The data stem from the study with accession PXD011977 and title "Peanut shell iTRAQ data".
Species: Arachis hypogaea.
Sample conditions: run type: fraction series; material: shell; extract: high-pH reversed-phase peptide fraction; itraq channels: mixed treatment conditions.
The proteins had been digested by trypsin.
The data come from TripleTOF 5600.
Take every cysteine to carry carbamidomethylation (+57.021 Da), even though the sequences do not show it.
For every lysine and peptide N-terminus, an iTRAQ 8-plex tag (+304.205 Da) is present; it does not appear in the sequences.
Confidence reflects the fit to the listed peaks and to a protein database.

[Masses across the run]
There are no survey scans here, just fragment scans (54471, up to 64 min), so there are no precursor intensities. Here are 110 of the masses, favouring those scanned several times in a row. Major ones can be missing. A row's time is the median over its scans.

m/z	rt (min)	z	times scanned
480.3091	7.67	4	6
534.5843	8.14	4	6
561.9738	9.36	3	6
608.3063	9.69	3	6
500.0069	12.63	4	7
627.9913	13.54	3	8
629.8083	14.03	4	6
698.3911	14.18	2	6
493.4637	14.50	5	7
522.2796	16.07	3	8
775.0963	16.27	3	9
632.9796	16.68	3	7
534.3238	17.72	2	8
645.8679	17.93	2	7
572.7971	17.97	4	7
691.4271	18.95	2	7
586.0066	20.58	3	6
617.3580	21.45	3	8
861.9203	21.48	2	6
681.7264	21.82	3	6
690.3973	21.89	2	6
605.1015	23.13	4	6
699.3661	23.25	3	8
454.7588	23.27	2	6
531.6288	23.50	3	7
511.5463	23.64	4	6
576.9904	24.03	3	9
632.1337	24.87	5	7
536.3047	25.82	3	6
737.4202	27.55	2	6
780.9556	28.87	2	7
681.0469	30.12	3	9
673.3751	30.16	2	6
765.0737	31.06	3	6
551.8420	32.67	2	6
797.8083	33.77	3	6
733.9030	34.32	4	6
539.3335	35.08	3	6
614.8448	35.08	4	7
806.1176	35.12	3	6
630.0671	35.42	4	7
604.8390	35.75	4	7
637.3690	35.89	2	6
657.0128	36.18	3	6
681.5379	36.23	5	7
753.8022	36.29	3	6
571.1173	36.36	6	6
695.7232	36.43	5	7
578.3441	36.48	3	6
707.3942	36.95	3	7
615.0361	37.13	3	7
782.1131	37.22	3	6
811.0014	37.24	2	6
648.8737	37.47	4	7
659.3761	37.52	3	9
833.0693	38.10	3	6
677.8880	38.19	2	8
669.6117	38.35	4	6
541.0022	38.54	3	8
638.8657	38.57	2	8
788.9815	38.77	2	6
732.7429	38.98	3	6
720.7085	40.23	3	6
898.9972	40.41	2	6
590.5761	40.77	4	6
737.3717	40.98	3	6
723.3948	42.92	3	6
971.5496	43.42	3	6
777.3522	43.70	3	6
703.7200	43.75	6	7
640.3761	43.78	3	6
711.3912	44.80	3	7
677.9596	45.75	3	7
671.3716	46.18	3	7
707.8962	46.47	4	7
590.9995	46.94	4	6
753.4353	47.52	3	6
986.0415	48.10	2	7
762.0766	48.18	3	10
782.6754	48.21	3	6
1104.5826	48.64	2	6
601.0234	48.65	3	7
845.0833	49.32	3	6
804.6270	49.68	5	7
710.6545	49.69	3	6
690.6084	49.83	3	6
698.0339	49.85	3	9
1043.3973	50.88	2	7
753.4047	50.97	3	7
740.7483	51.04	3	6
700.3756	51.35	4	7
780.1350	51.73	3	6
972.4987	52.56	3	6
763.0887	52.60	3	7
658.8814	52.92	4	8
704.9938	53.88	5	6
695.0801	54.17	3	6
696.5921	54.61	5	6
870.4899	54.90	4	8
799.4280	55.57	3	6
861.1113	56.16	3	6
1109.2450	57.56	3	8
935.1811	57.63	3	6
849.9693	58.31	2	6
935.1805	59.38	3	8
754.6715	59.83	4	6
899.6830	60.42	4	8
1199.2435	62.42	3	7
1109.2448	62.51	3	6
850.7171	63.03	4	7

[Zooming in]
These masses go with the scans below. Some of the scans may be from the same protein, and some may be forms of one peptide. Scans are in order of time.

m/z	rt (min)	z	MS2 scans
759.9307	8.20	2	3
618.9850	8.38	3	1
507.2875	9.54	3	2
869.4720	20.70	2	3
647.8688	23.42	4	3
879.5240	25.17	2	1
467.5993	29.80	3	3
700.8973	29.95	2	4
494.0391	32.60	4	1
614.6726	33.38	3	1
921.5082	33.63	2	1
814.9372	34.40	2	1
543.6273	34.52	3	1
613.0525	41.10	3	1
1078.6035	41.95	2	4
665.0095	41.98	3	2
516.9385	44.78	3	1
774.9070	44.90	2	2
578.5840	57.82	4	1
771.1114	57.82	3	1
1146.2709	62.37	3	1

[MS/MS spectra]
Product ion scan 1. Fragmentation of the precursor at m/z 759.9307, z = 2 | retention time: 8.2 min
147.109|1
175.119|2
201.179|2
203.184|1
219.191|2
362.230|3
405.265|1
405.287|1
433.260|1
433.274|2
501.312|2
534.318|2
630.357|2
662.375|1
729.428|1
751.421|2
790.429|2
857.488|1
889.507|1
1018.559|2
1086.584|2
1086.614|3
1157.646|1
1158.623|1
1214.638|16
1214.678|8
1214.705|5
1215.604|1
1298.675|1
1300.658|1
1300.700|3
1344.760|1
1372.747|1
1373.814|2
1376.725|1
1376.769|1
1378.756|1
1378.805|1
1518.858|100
Ions assigned:
- y1 +R, 175.119
- y4 +VQV, 501.312
- y5 +E, 630.357
- y6 +V, 729.428
- y7 +Q, 857.488
- y9 +TQ, 1086.584
- y10 +A, 1157.646
- b1 +G, 362.230
- b2 +A, 433.274
- b3 +T, 534.318
- b4 +Q, 662.375
- b5 +Q, 790.429
- b6 +V, 889.507
- b7 +E, 1018.559
- b10 +VQV, 1344.760
- p-NH3^2, 751.421
- p, 1518.858
Putative peptide: GATQQVEVQVR - very strong
Protein: aspartate--tRNA ligase (Ahy_A06g030553, A0A445CWQ9)

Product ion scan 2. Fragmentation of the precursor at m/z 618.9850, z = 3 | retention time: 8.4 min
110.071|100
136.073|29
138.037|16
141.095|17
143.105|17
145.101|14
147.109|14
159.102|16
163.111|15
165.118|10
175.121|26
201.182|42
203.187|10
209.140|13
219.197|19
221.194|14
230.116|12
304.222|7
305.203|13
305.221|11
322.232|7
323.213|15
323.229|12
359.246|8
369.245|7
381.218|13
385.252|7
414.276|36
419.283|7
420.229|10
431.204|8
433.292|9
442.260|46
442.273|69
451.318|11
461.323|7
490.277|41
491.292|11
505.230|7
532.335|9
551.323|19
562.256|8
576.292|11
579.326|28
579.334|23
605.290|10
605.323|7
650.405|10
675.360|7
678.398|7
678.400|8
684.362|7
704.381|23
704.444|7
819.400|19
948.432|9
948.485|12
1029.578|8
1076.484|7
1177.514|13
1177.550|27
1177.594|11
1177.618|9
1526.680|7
Ions assigned:
- y1 +R, 175.121
- y3 +AI, 359.246
- y4 +M, 490.277
- y6 +VD, 704.381
- y7 +D, 819.400
- y8 +E, 948.432
- y9 +Q, 1076.484
- y10 +T, 1177.550
- b1 +H, 442.273
- b2 +H, 579.334
- b3 +V, 678.398
- b7^2, 576.292
- b4-H2O^2, 381.218
- a1, 414.276
- a3, 650.405
- Imm-H, 110.071
Putative peptide: HHVTQEDVDMAIR - very strong
Protein: DNA replication licensing factor MCM2 (Ahy_A01g001093, A0A445EM19)

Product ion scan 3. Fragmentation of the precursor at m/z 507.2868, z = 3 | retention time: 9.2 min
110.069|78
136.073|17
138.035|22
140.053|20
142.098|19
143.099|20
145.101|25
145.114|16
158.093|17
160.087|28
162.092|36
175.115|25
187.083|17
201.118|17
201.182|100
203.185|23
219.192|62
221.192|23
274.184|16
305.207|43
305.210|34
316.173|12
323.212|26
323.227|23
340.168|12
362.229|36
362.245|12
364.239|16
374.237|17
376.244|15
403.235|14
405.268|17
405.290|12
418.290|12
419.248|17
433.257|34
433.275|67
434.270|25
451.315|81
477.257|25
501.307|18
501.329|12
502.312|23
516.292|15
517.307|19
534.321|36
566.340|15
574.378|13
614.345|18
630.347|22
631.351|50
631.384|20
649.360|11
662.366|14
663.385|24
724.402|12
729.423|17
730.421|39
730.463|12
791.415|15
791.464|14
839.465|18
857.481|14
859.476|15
Relative to scan 1, this peptide measures about 0.99 Da heavier. Recurring here: scan 1's b1, b2, b3 and b4. Shifted by that mass: scan 1's y5 to 631.351, y6 to 730.421.
Ions assigned:
- y2 +VR, 274.184
- y3 +Q[Deamidated], 403.235
- y5 +EV, 631.351
- y5^2, 316.173
- y6 +V, 730.421
- b1 +G, 362.229
- b2 +A, 433.275
- b3 +T, 534.321
- b4 +Q, 662.366
- y1-NH3, 158.093
Putative peptide: GATQQVEVQ[Deamidated]VR - moderate; alternatively GATQ[Deamidated]QVEVQVR - very weak; alternatively GATQQVEVQVR with an M+1 precursor - very weak; alternatively GATQQ[Deamidated]VEVQVR - very weak
Protein: aspartate--tRNA ligase (Ahy_A06g030553, A0A445CWQ9)

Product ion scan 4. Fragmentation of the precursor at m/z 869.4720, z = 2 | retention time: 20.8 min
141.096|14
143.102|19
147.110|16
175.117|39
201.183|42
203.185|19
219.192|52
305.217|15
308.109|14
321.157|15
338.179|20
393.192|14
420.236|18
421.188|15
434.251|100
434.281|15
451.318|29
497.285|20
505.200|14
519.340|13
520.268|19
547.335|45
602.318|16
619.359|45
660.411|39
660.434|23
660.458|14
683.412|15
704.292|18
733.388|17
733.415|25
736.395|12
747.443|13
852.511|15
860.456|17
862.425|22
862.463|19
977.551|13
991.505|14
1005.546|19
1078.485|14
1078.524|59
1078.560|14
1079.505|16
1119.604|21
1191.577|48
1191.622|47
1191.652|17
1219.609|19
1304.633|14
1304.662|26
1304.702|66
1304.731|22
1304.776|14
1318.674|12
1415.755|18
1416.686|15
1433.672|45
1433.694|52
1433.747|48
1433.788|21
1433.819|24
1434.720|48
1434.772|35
Ions assigned:
- y1 +R, 175.117
- y2 +Y, 338.179
- y5 +PAI, 619.359
- y6 +N, 733.388
- y7 +E, 862.425
- y9 +SE, 1078.524
- y10 +L, 1191.622
- y11 +I, 1304.702
- b1 +E, 434.251
- b2 +I, 547.335
- b3 +L, 660.434
- b4 +S, 747.443
- b6 +EE, 1005.546
- b7 +N, 1119.604
- y2-NH3, 321.157
- y5-NH3, 602.318
- a2, 519.340
- a6, 977.551
- p-H2O^2, 860.456
Putative peptide: EILSEENPAIYR - very strong
Protein: Deacetoxyvindoline 4-hydroxylase (Ahy_B09g096771, A0A444XM63)

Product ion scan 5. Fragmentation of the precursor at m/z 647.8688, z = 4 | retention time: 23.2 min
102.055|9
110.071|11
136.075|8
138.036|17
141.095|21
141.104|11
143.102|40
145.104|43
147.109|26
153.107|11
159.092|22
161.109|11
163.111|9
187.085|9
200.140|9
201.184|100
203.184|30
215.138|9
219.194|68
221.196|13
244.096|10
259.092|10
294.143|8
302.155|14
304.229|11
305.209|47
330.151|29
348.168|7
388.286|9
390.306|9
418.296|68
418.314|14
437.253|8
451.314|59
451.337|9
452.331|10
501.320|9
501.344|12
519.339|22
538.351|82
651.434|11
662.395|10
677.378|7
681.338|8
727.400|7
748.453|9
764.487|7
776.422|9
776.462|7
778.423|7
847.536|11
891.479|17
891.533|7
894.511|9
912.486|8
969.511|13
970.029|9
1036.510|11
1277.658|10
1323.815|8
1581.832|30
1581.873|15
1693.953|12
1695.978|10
Ions assigned:
- y1 +K, 451.314
- y2 +S, 538.351
- y3 +L, 651.434
- y5 +EN, 894.511
- b1 +L, 418.296
- b2 +T, 519.339
- b5 +QED, 891.479
- b6^2 +K, 662.395
- b8 +EE, 1581.873
- b10^2 +IE, 912.486
- b11^2 +N, 969.511
- y4-NH3, 748.453
- b2-H2O, 501.344
- a1, 390.306
- internal-EDK, 677.378
- Imm-E, 102.055
Putative peptide: LTQEDKEEIENLSK - very strong
Protein: DNA replication licensing factor MCM2 (Ahy_A01g001093, A0A445EM19)

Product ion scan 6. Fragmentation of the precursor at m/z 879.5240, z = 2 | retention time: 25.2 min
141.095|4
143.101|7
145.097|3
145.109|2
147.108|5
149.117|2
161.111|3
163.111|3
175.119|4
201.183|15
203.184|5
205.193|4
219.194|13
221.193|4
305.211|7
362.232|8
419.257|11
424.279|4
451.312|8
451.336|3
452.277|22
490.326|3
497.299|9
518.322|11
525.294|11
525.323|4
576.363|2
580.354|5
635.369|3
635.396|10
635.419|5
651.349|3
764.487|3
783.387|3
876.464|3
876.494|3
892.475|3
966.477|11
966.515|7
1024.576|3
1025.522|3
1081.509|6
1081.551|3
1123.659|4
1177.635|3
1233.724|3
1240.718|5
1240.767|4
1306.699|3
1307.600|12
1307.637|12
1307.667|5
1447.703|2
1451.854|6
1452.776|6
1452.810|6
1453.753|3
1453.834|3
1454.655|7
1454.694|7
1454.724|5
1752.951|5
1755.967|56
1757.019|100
Ions assigned:
- y1 +K, 451.312
- y3 +PS, 635.396
- y8, 1240.718
- b1 +N, 419.257
- b2 +V, 518.322
- b6, 1024.576
- b7 +V, 1123.659
- a2, 490.326
- intact tag, 305.211
Putative peptide: NVPYVFVPSK - strong
Protein: Ribosomal protein eL8/eL30/eS12/Gadd45 domain-containing protein (Ahy_A01g000462, A0A444WXD4)

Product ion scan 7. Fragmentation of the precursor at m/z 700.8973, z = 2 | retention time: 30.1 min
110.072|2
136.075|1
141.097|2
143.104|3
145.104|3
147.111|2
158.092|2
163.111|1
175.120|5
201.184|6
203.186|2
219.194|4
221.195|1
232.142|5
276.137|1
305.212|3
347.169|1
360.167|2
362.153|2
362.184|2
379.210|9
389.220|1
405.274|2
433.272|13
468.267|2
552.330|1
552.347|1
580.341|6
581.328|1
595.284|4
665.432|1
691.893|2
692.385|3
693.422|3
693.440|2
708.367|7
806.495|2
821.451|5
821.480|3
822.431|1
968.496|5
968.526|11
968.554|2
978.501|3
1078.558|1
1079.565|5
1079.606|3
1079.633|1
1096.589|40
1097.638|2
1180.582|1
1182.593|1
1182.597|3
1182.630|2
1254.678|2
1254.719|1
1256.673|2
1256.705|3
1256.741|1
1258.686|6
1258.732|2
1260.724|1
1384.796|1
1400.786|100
Ions assigned:
- y1 +R, 175.120
- y3 +GF, 379.210
- y5 +SE, 595.284
- y6 +L, 708.367
- y7 +L, 821.451
- y8 +F, 968.526
- b1 +Q, 433.272
- b2 +F, 580.341
- b3 +L, 693.422
- b7, 1079.606
- y1-NH3, 158.092
- y3-NH3, 362.184
- a1, 405.274
- a2, 552.347
- a3, 665.432
- p-H2O^2, 691.893
- p-NH3^2, 692.385
- p, 1400.786
- intact tag, 305.212
Putative peptide: QFLLSEGFR - very strong
Protein: aspartate--tRNA ligase (Ahy_A06g030553, A0A445CWQ9)

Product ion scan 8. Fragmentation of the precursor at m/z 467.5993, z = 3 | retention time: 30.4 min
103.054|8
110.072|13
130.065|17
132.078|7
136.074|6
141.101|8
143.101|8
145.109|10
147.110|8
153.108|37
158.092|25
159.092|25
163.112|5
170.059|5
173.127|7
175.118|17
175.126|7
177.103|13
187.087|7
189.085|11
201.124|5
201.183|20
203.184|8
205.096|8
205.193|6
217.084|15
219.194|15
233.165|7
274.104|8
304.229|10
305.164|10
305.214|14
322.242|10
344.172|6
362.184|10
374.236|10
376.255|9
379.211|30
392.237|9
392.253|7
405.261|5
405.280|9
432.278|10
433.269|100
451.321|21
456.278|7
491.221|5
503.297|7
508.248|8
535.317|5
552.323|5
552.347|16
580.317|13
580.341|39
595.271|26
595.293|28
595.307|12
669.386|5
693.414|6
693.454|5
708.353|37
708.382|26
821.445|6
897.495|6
The same neutral mass as scan 7, at another charge and at about the same time. The peaks in common include that scan's b1, b2, b3, y1, y3, y5, y6 and y7.
Ions assigned:
- y1 +R, 175.118
- y3 +GF, 379.211
- y4 +E, 508.248
- y5 +S, 595.293
- y6 +L, 708.353
- y7 +L, 821.445
- b1 +Q, 433.269
- b2 +F, 580.341
- b3 +L, 693.414
- y1-NH3, 158.092
- y2-NH3, 305.164
- y3-NH3, 362.184
- y4-NH3, 491.221
- a1, 405.280
- a2, 552.347
- internal-SEG, 274.104
Putative peptide: QFLLSEGFR - very strong
Protein: aspartate--tRNA ligase (Ahy_A06g030553, A0A445CWQ9)

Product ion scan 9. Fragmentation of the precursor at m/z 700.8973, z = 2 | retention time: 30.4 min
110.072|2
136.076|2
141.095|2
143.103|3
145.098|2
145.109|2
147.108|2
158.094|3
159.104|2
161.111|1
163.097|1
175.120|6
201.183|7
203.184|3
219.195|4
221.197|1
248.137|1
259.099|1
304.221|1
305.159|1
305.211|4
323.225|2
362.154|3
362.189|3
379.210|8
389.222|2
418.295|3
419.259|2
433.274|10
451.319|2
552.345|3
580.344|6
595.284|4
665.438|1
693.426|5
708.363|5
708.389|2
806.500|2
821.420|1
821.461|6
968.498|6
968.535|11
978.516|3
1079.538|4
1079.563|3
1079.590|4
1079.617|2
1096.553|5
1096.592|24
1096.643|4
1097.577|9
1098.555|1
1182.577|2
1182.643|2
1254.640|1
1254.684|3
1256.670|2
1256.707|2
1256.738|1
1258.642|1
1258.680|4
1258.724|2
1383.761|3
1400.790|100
The same precursor as scan 7 and at about the same time. Shared peaks include that scan's b3, b7, y1, y3, y5, y6, y7 and y8.
Ions assigned:
- y1 +R, 175.120
- y3 +GF, 379.210
- y5 +SE, 595.284
- y6 +L, 708.363
- y7 +L, 821.461
- y8 +F, 968.535
- b1 +Q, 433.274
- b2 +F, 580.344
- b3 +L, 693.426
- b4 +L, 806.500
- b7 +SEG, 1079.617
- y1-NH3, 158.094
- y2-NH3, 305.159
- y3-NH3, 362.189
- a2, 552.345
- a3, 665.438
- p, 1400.790
Putative peptide: QFLLSEGFR - very strong
Protein: aspartate--tRNA ligase (Ahy_A06g030553, A0A445CWQ9)

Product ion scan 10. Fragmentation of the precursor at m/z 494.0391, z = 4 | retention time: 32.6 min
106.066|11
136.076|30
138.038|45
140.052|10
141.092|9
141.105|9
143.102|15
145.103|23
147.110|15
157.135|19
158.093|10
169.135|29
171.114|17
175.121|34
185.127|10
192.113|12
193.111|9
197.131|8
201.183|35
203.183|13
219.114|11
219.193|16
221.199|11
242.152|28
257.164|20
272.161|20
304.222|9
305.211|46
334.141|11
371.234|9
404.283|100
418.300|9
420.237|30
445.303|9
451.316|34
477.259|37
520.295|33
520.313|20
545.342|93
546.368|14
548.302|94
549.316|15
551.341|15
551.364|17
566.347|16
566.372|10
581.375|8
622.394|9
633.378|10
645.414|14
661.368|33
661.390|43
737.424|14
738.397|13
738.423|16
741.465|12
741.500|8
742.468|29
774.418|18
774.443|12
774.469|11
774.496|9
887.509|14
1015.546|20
Ions assigned:
- y1 +R, 175.121
- y7, 1015.546
- b1 +D, 420.237
- b2 +G, 477.259
- b3 +A, 548.302
- y1-NH3, 158.093
- a3, 520.295
- Imm-Y, 136.076
- intact tag, 305.211
Putative peptide: DGAVVVLQFVRFYR - strong
Protein: Replication protein A 70 kDa DNA-binding subunit B/D first OB fold domain-containing protein (Ahy_A06g030089, A0A445CVA0)

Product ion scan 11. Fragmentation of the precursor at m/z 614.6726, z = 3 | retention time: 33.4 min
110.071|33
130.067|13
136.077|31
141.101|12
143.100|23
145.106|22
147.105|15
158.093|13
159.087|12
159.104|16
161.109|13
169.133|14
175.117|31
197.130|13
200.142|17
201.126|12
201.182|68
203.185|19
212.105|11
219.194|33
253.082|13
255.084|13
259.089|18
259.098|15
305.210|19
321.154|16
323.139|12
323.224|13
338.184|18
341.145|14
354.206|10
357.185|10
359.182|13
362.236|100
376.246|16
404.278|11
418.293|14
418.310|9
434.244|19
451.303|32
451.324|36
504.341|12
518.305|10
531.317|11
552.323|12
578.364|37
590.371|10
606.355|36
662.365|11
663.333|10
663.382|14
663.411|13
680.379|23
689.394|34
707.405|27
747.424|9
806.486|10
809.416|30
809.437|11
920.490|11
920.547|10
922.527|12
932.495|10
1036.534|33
Ions assigned:
- y1 +R, 175.117
- y2 +Y, 338.184
- y4 +TI, 552.323
- y5 +Q, 680.379
- y6 +E, 809.416
- y8 +NI, 1036.534
- b1 +G, 362.236
- b3 +PF, 606.355
- b4 +T, 707.405
- b5 +V, 806.486
- y1-NH3, 158.093
- y2-NH3, 321.154
- y3-NH3, 434.244
- y5-H2O, 662.365
- y5-NH3, 663.333
- b4-H2O, 689.394
- a3, 578.364
- Imm-Y, 136.077
Putative peptide: GPFTVNIEQTIYR - very strong
Protein: DNA replication licensing factor MCM2 (Ahy_A01g001093, A0A445EM19)

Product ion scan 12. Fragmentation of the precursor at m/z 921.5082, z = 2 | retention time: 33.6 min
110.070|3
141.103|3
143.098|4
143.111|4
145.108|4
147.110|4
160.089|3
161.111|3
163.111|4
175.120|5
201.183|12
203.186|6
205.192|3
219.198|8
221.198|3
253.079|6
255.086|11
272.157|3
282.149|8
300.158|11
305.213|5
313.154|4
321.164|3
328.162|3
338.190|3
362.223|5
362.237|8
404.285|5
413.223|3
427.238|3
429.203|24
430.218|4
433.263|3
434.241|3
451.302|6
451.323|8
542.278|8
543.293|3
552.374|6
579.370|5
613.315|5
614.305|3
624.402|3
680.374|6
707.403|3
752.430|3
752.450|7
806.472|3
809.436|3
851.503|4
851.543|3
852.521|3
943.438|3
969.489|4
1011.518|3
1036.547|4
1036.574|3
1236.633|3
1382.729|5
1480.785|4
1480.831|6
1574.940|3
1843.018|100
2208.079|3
Same neutral mass as scan 11, in a different charge state and at about the same time. The peaks in common include that scan's b1, b4, b5, y1, y5 and y8.
Ions assigned:
- y1 +R, 175.120
- y5, 680.374
- y8 +NIE, 1036.547
- y12, 1480.785
- b1 +G, 362.237
- b4 +PFT, 707.403
- b5 +V, 806.472
- y3-NH3, 434.241
- intact tag, 305.213
Putative peptide: GPFTVNIEQTIYR - strong
Protein: DNA replication licensing factor MCM2 (Ahy_A01g001093, A0A445EM19)

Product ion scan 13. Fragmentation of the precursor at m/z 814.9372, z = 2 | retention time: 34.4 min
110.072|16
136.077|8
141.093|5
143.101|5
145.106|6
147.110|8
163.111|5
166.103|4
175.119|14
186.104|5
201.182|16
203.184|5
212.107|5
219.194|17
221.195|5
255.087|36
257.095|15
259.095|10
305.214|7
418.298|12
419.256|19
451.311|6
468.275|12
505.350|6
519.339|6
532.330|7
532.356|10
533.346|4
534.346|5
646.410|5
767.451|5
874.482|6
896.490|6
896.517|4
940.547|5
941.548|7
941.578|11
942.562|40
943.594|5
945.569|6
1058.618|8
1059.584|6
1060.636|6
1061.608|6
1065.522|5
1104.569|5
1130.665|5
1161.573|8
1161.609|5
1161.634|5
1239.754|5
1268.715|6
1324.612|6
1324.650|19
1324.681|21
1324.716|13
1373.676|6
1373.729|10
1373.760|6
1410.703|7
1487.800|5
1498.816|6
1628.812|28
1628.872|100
Ions assigned:
- y1 +R, 175.119
- y6, 874.482
- y8 +TE, 1104.569
- y9 +G, 1161.609
- b1 +Y, 468.275
- b6, 1065.522
- p, 1628.872
- Imm-Y, 136.077
- intact tag, 305.214
Putative peptide: YGTEFYILYR - strong
Protein: aspartate--tRNA ligase (Ahy_A06g030553, A0A445CWQ9)

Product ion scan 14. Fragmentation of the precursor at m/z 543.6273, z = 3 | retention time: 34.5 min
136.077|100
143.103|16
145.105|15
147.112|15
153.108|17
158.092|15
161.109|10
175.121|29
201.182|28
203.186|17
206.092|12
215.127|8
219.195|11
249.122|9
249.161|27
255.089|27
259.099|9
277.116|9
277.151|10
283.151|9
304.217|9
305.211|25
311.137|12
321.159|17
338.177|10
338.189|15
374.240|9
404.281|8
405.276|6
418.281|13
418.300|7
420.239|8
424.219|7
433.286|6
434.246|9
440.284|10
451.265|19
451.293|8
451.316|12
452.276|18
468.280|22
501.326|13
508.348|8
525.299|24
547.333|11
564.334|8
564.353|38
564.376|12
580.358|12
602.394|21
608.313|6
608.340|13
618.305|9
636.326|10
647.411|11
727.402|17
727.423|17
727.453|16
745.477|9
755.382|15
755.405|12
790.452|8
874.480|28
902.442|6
Same neutral mass as scan 13, at another charge and at about the same time. Recurring here: that scan's b1, y1 and y6.
Ions assigned:
- y1 +R, 175.121
- y2 +Y, 338.177
- y3 +L, 451.265
- y4 +I, 564.353
- y5 +Y, 727.423
- y6 +F, 874.480
- b1 +Y, 468.280
- b2 +G, 525.299
- b4 +TE, 755.382
- b5 +F, 902.442
- y1-NH3, 158.092
- y2-NH3, 321.159
- y3-NH3, 434.246
- y4-NH3, 547.333
- b3-H2O, 608.340
- a1, 440.284
- Imm-Y, 136.077
- intact tag, 305.211
Putative peptide: YGTEFYILYR - very strong
Protein: aspartate--tRNA ligase (Ahy_A06g030553, A0A445CWQ9)

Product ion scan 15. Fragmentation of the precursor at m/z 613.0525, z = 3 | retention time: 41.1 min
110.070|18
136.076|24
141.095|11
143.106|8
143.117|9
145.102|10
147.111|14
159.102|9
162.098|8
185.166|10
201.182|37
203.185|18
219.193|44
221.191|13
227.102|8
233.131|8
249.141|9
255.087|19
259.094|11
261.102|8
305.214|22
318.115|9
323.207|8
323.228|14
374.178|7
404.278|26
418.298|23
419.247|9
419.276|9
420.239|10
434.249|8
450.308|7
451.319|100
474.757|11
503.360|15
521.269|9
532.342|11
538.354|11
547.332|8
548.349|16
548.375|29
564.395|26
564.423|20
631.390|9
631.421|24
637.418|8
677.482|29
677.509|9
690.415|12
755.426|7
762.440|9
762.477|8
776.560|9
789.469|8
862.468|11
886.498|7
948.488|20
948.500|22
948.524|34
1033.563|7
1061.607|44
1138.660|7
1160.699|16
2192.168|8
Ions assigned:
- y1 +K, 451.319
- y2 +L, 564.395
- y3 +I, 677.482
- y4 +V, 776.560
- y7^2 +EGL, 538.354
- b1 +V, 404.278
- b4 +VQM, 762.440
- b6 +EG, 948.524
- b7 +L, 1061.607
- intact tag, 305.214
Putative peptide: VVQMEGLVILK - very strong
Protein: Eukaryotic translation initiation factor 3 subunit H (Ahy_Scaffold8g108563, A0A444WNH7)

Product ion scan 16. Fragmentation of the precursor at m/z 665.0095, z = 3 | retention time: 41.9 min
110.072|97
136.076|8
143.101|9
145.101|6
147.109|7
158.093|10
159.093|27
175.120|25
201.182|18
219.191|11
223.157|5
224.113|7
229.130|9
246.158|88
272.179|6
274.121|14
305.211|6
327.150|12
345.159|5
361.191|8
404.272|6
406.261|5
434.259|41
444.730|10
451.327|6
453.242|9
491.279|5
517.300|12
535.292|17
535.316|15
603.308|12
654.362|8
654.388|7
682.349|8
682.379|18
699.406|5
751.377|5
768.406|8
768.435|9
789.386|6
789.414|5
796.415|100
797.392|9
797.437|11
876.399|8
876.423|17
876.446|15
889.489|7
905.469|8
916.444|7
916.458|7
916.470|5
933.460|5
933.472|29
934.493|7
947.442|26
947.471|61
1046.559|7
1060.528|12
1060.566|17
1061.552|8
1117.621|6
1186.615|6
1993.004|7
Ions assigned:
- y1 +R, 175.120
- y2 +A, 246.158
- y5 +LED, 603.308
- y6 +W, 789.386
- y7 +S, 876.423
- y8 +A, 947.471
- y9 +L, 1060.528
- b1 +E, 434.259
- b3 +TF, 682.379
- b4 +N, 796.415
- b5 +H, 933.472
- b6 +L, 1046.559
- y1-NH3, 158.093
- y2-NH3, 229.130
- b2-H2O, 517.300
- b5-NH3, 916.444
- b8-H2O, 1186.615
- a1, 406.261
- a3, 654.388
- p, 1993.004
- internal-SW, 274.121
- internal-ASW, 345.159
- Imm-H, 110.072
- Imm-W, 159.093
- intact tag, 305.211
Putative peptide: ETFNHLASWLEDAR - very strong
Protein: Ras-related protein RABB1c (Ahy_A04g021041, A0A445DJI2)

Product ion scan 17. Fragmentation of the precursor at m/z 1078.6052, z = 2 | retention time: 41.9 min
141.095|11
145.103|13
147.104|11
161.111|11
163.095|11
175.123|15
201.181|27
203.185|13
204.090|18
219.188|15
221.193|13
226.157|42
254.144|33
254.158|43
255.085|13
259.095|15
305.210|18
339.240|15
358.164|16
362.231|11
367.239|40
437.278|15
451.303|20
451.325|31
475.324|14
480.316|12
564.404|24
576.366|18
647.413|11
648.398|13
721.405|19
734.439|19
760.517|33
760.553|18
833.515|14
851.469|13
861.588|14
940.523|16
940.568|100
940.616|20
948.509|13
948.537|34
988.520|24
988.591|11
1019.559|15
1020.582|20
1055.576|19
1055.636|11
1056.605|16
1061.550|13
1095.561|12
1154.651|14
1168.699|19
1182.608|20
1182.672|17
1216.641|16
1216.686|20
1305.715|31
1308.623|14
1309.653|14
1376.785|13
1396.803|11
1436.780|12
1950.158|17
Ions assigned: none made
Putative peptide: unknown

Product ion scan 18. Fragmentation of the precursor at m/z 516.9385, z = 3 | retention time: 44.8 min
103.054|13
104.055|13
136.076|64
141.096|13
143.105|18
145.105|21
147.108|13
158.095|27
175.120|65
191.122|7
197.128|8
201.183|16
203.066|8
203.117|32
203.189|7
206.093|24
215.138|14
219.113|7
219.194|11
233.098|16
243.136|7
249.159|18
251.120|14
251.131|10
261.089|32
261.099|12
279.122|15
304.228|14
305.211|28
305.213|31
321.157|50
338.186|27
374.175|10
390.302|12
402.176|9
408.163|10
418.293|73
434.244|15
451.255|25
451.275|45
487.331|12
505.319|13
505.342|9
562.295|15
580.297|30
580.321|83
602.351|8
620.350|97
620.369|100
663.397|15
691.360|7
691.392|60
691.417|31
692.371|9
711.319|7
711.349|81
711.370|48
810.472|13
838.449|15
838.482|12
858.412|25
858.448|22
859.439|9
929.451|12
Ions assigned:
- y1 +R, 175.120
- y2 +Y, 338.186
- y3 +L, 451.275
- y4 +E, 580.297
- y5 +M, 711.349
- y6 +F, 858.412
- y7 +A, 929.451
- b1 +L, 418.293
- b2 +S, 505.319
- b3 +D, 620.350
- b4 +A, 691.392
- b5 +F, 838.449
- y1-NH3, 158.095
- y2-NH3, 321.157
- y3-NH3, 434.244
- y4-H2O, 562.295
- b3-H2O, 602.351
- a1, 390.302
- a4, 663.397
- internal-SD, 203.066
- internal-AF, 219.113
- internal-ME, 261.089
- internal-MEL, 374.175
- Imm-M, 104.055
- Imm-Y, 136.076
- intact tag, 305.211
Putative peptide: LSDAFMELYR - very strong
Protein: Eukaryotic translation initiation factor 3 subunit H (Ahy_Scaffold8g108563, A0A444WNH7)

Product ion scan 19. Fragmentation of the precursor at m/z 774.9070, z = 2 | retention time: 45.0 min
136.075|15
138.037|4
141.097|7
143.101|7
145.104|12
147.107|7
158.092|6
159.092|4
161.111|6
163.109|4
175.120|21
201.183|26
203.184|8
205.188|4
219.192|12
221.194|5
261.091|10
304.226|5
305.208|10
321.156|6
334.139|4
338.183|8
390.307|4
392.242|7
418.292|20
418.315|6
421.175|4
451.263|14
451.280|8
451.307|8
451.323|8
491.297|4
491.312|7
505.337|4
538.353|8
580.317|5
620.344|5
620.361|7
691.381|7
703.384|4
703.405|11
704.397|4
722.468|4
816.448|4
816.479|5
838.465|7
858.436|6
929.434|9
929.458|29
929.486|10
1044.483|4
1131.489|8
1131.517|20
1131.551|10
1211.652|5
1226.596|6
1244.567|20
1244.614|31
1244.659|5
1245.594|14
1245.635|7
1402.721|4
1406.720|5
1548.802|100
The same neutral mass as scan 18, in a different charge state and at about the same time. The peaks in common include scan 18's b1, b3, b4, b5, y1, y2, y3 and y7.
Ions assigned:
- y1 +R, 175.120
- y2 +Y, 338.183
- y3 +L, 451.263
- y4 +E, 580.317
- y7 +AFM, 929.458
- y8 +D, 1044.483
- y9 +S, 1131.517
- b1 +L, 418.292
- b2 +S, 505.337
- b3 +D, 620.361
- b4 +A, 691.381
- b5 +F, 838.465
- b8 +MEL, 1211.652
- y1-NH3, 158.092
- y2-NH3, 321.156
- a1, 390.307
- p, 1548.802
- internal-DAF, 334.139
- internal-SDAF, 421.175
- Imm-Y, 136.075
Putative peptide: LSDAFMELYR - very strong
Protein: Eukaryotic translation initiation factor 3 subunit H (Ahy_Scaffold8g108563, A0A444WNH7)

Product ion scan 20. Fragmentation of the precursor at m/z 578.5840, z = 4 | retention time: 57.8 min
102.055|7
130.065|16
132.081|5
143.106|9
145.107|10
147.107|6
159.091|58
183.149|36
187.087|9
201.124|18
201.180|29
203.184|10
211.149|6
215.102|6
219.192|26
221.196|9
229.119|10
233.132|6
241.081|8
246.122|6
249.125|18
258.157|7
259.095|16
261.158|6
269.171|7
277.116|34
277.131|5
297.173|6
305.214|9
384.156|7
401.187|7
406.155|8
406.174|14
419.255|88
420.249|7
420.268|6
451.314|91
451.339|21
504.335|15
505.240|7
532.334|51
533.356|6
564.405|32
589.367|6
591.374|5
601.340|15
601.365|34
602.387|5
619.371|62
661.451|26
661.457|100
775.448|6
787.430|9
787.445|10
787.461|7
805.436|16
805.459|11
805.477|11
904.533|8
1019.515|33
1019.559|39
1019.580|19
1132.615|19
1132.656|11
Ions assigned:
- y1 +K, 451.314
- y2 +I, 564.405
- y3 +P, 661.457
- b1 +N, 419.255
- b2 +L, 532.334
- b3 +S, 619.371
- b4 +W, 805.459
- b5 +V, 904.533
- b6 +D, 1019.559
- b7 +I, 1132.615
- b3-H2O, 601.365
- b4-H2O, 787.445
- a2, 504.335
- a3, 591.374
- internal-LS, 201.124
- internal-VD, 215.102
- internal-DI, 229.119
- internal-EE-H2O, 241.081
- internal-EE, 259.095
- internal-IF, 261.158
- Imm-E, 102.055
- Imm-W, 159.091
- intact tag, 305.214
Putative peptide: NLSWVDIFEEIPIK - very strong
Protein: Eukaryotic translation initiation factor 3 subunit H (Ahy_Scaffold8g108563, A0A444WNH7)

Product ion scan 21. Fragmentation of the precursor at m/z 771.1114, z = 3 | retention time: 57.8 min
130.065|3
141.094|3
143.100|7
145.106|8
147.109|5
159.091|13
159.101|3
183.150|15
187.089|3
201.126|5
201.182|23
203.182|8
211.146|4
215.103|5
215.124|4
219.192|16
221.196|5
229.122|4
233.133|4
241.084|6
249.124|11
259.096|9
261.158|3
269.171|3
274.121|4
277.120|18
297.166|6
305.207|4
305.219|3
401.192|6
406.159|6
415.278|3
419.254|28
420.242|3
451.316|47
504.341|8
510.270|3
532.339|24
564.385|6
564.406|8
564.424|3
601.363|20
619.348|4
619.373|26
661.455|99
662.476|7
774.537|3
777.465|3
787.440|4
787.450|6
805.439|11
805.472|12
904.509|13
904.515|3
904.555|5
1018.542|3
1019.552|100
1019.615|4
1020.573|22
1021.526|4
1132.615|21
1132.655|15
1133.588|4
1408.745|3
The same neutral mass as scan 20, in a different charge state and at about the same time. Recurring here: scan 20's b2, b3, b5, b6, b7, y1, y2 and y3.
Ions assigned:
- y1 +K, 451.316
- y2 +I, 564.406
- y3 +P, 661.455
- y4 +I, 774.537
- b1 +N, 419.254
- b2 +L, 532.339
- b3 +S, 619.373
- b4 +W, 805.439
- b5 +V, 904.515
- b6 +D, 1019.552
- b7 +I, 1132.615
- b9 +FE, 1408.745
- b3-H2O, 601.363
- b4-H2O, 787.440
- a2, 504.341
- internal-VD, 215.103
- internal-FE-CO, 249.124
- internal-IF, 261.158
- internal-SW, 274.121
- internal-FE, 277.120
- internal-FEE, 406.159
- Imm-W, 159.091
Putative peptide: NLSWVDIFEEIPIK - very strong
Protein: Eukaryotic translation initiation factor 3 subunit H (Ahy_Scaffold8g108563, A0A444WNH7)

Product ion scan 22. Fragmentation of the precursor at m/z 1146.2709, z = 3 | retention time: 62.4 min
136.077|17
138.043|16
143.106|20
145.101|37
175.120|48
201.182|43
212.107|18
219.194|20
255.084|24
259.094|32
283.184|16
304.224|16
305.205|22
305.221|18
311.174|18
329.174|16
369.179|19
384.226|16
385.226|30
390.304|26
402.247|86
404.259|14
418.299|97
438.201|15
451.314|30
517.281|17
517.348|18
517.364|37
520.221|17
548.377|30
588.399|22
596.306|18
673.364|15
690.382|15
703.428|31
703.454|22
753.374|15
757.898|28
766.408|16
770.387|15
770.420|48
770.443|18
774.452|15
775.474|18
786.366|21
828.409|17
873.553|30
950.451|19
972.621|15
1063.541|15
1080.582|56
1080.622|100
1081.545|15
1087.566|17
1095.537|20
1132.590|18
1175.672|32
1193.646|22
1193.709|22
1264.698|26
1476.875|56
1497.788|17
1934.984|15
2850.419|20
Ions assigned: none made
Putative peptide: unassigned

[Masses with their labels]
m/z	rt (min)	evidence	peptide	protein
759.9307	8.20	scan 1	GATQQVEVQVR	aspartate--tRNA ligase (A0A445CWQ9)
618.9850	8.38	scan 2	HHVTQEDVDMAIR	DNA replication licensing factor MCM2 (A0A445EM19)
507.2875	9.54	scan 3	GATQQVEVQ[Deamidated]VR (modification uncertain)	aspartate--tRNA ligase (A0A445CWQ9)
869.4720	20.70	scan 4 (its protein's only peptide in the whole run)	EILSEENPAIYR	Deacetoxyvindoline 4-hydroxylase (A0A444XM63) (rests on one peptide)
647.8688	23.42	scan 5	LTQEDKEEIENLSK	DNA replication licensing factor MCM2 (A0A445EM19)
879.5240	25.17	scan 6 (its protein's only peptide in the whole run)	NVPYVFVPSK	Ribosomal protein eL8/eL30/eS12/Gadd45 domain-containing protein (A0A444WXD4) (rests on one peptide)
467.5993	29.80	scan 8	QFLLSEGFR	aspartate--tRNA ligase (A0A445CWQ9)
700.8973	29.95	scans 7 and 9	QFLLSEGFR	aspartate--tRNA ligase (A0A445CWQ9)
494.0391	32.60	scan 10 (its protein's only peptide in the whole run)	DGAVVVLQFVRFYR	Replication protein A 70 kDa DNA-binding subunit B/D first OB fold domain-containing protein (A0A445CVA0) (rests on one peptide)
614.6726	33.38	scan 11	GPFTVNIEQTIYR	DNA replication licensing factor MCM2 (A0A445EM19)
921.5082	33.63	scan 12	GPFTVNIEQTIYR	DNA replication licensing factor MCM2 (A0A445EM19)
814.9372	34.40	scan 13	YGTEFYILYR	aspartate--tRNA ligase (A0A445CWQ9)
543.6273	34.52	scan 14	YGTEFYILYR	aspartate--tRNA ligase (A0A445CWQ9)
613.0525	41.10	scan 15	VVQMEGLVILK	Eukaryotic translation initiation factor 3 subunit H (A0A444WNH7)
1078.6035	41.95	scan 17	unlabelled	-
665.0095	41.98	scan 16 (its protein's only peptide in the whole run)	ETFNHLASWLEDAR	Ras-related protein RABB1c (A0A445DJI2) (rests on one peptide)
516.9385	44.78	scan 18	LSDAFMELYR	Eukaryotic translation initiation factor 3 subunit H (A0A444WNH7)
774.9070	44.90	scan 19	LSDAFMELYR	Eukaryotic translation initiation factor 3 subunit H (A0A444WNH7)
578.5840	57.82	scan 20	NLSWVDIFEEIPIK	Eukaryotic translation initiation factor 3 subunit H (A0A444WNH7)
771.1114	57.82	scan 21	NLSWVDIFEEIPIK	Eukaryotic translation initiation factor 3 subunit H (A0A444WNH7)
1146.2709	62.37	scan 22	unlabelled	-

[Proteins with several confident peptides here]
- Scans 1, 3, 7, 8, 9, 13 and 14: 3 peptides of aspartate--tRNA ligase (Ahy_A06g030553, A0A445CWQ9). These scans cover residues 170-180, 253-261 and 429-438 of its 546 residues.
- Scans 2, 5, 11 and 12: 3 peptides of DNA replication licensing factor MCM2 (Ahy_A01g001093, A0A445EM19). These scans cover residues 386-398, 483-496 and 812-824 of its 936 residues.
- Scans 15, 18, 19, 20 and 21: 3 peptides of Eukaryotic translation initiation factor 3 subunit H (Ahy_Scaffold8g108563, A0A444WNH7). These scans cover residues 24-34, 154-163 and 176-189 of its 337 residues.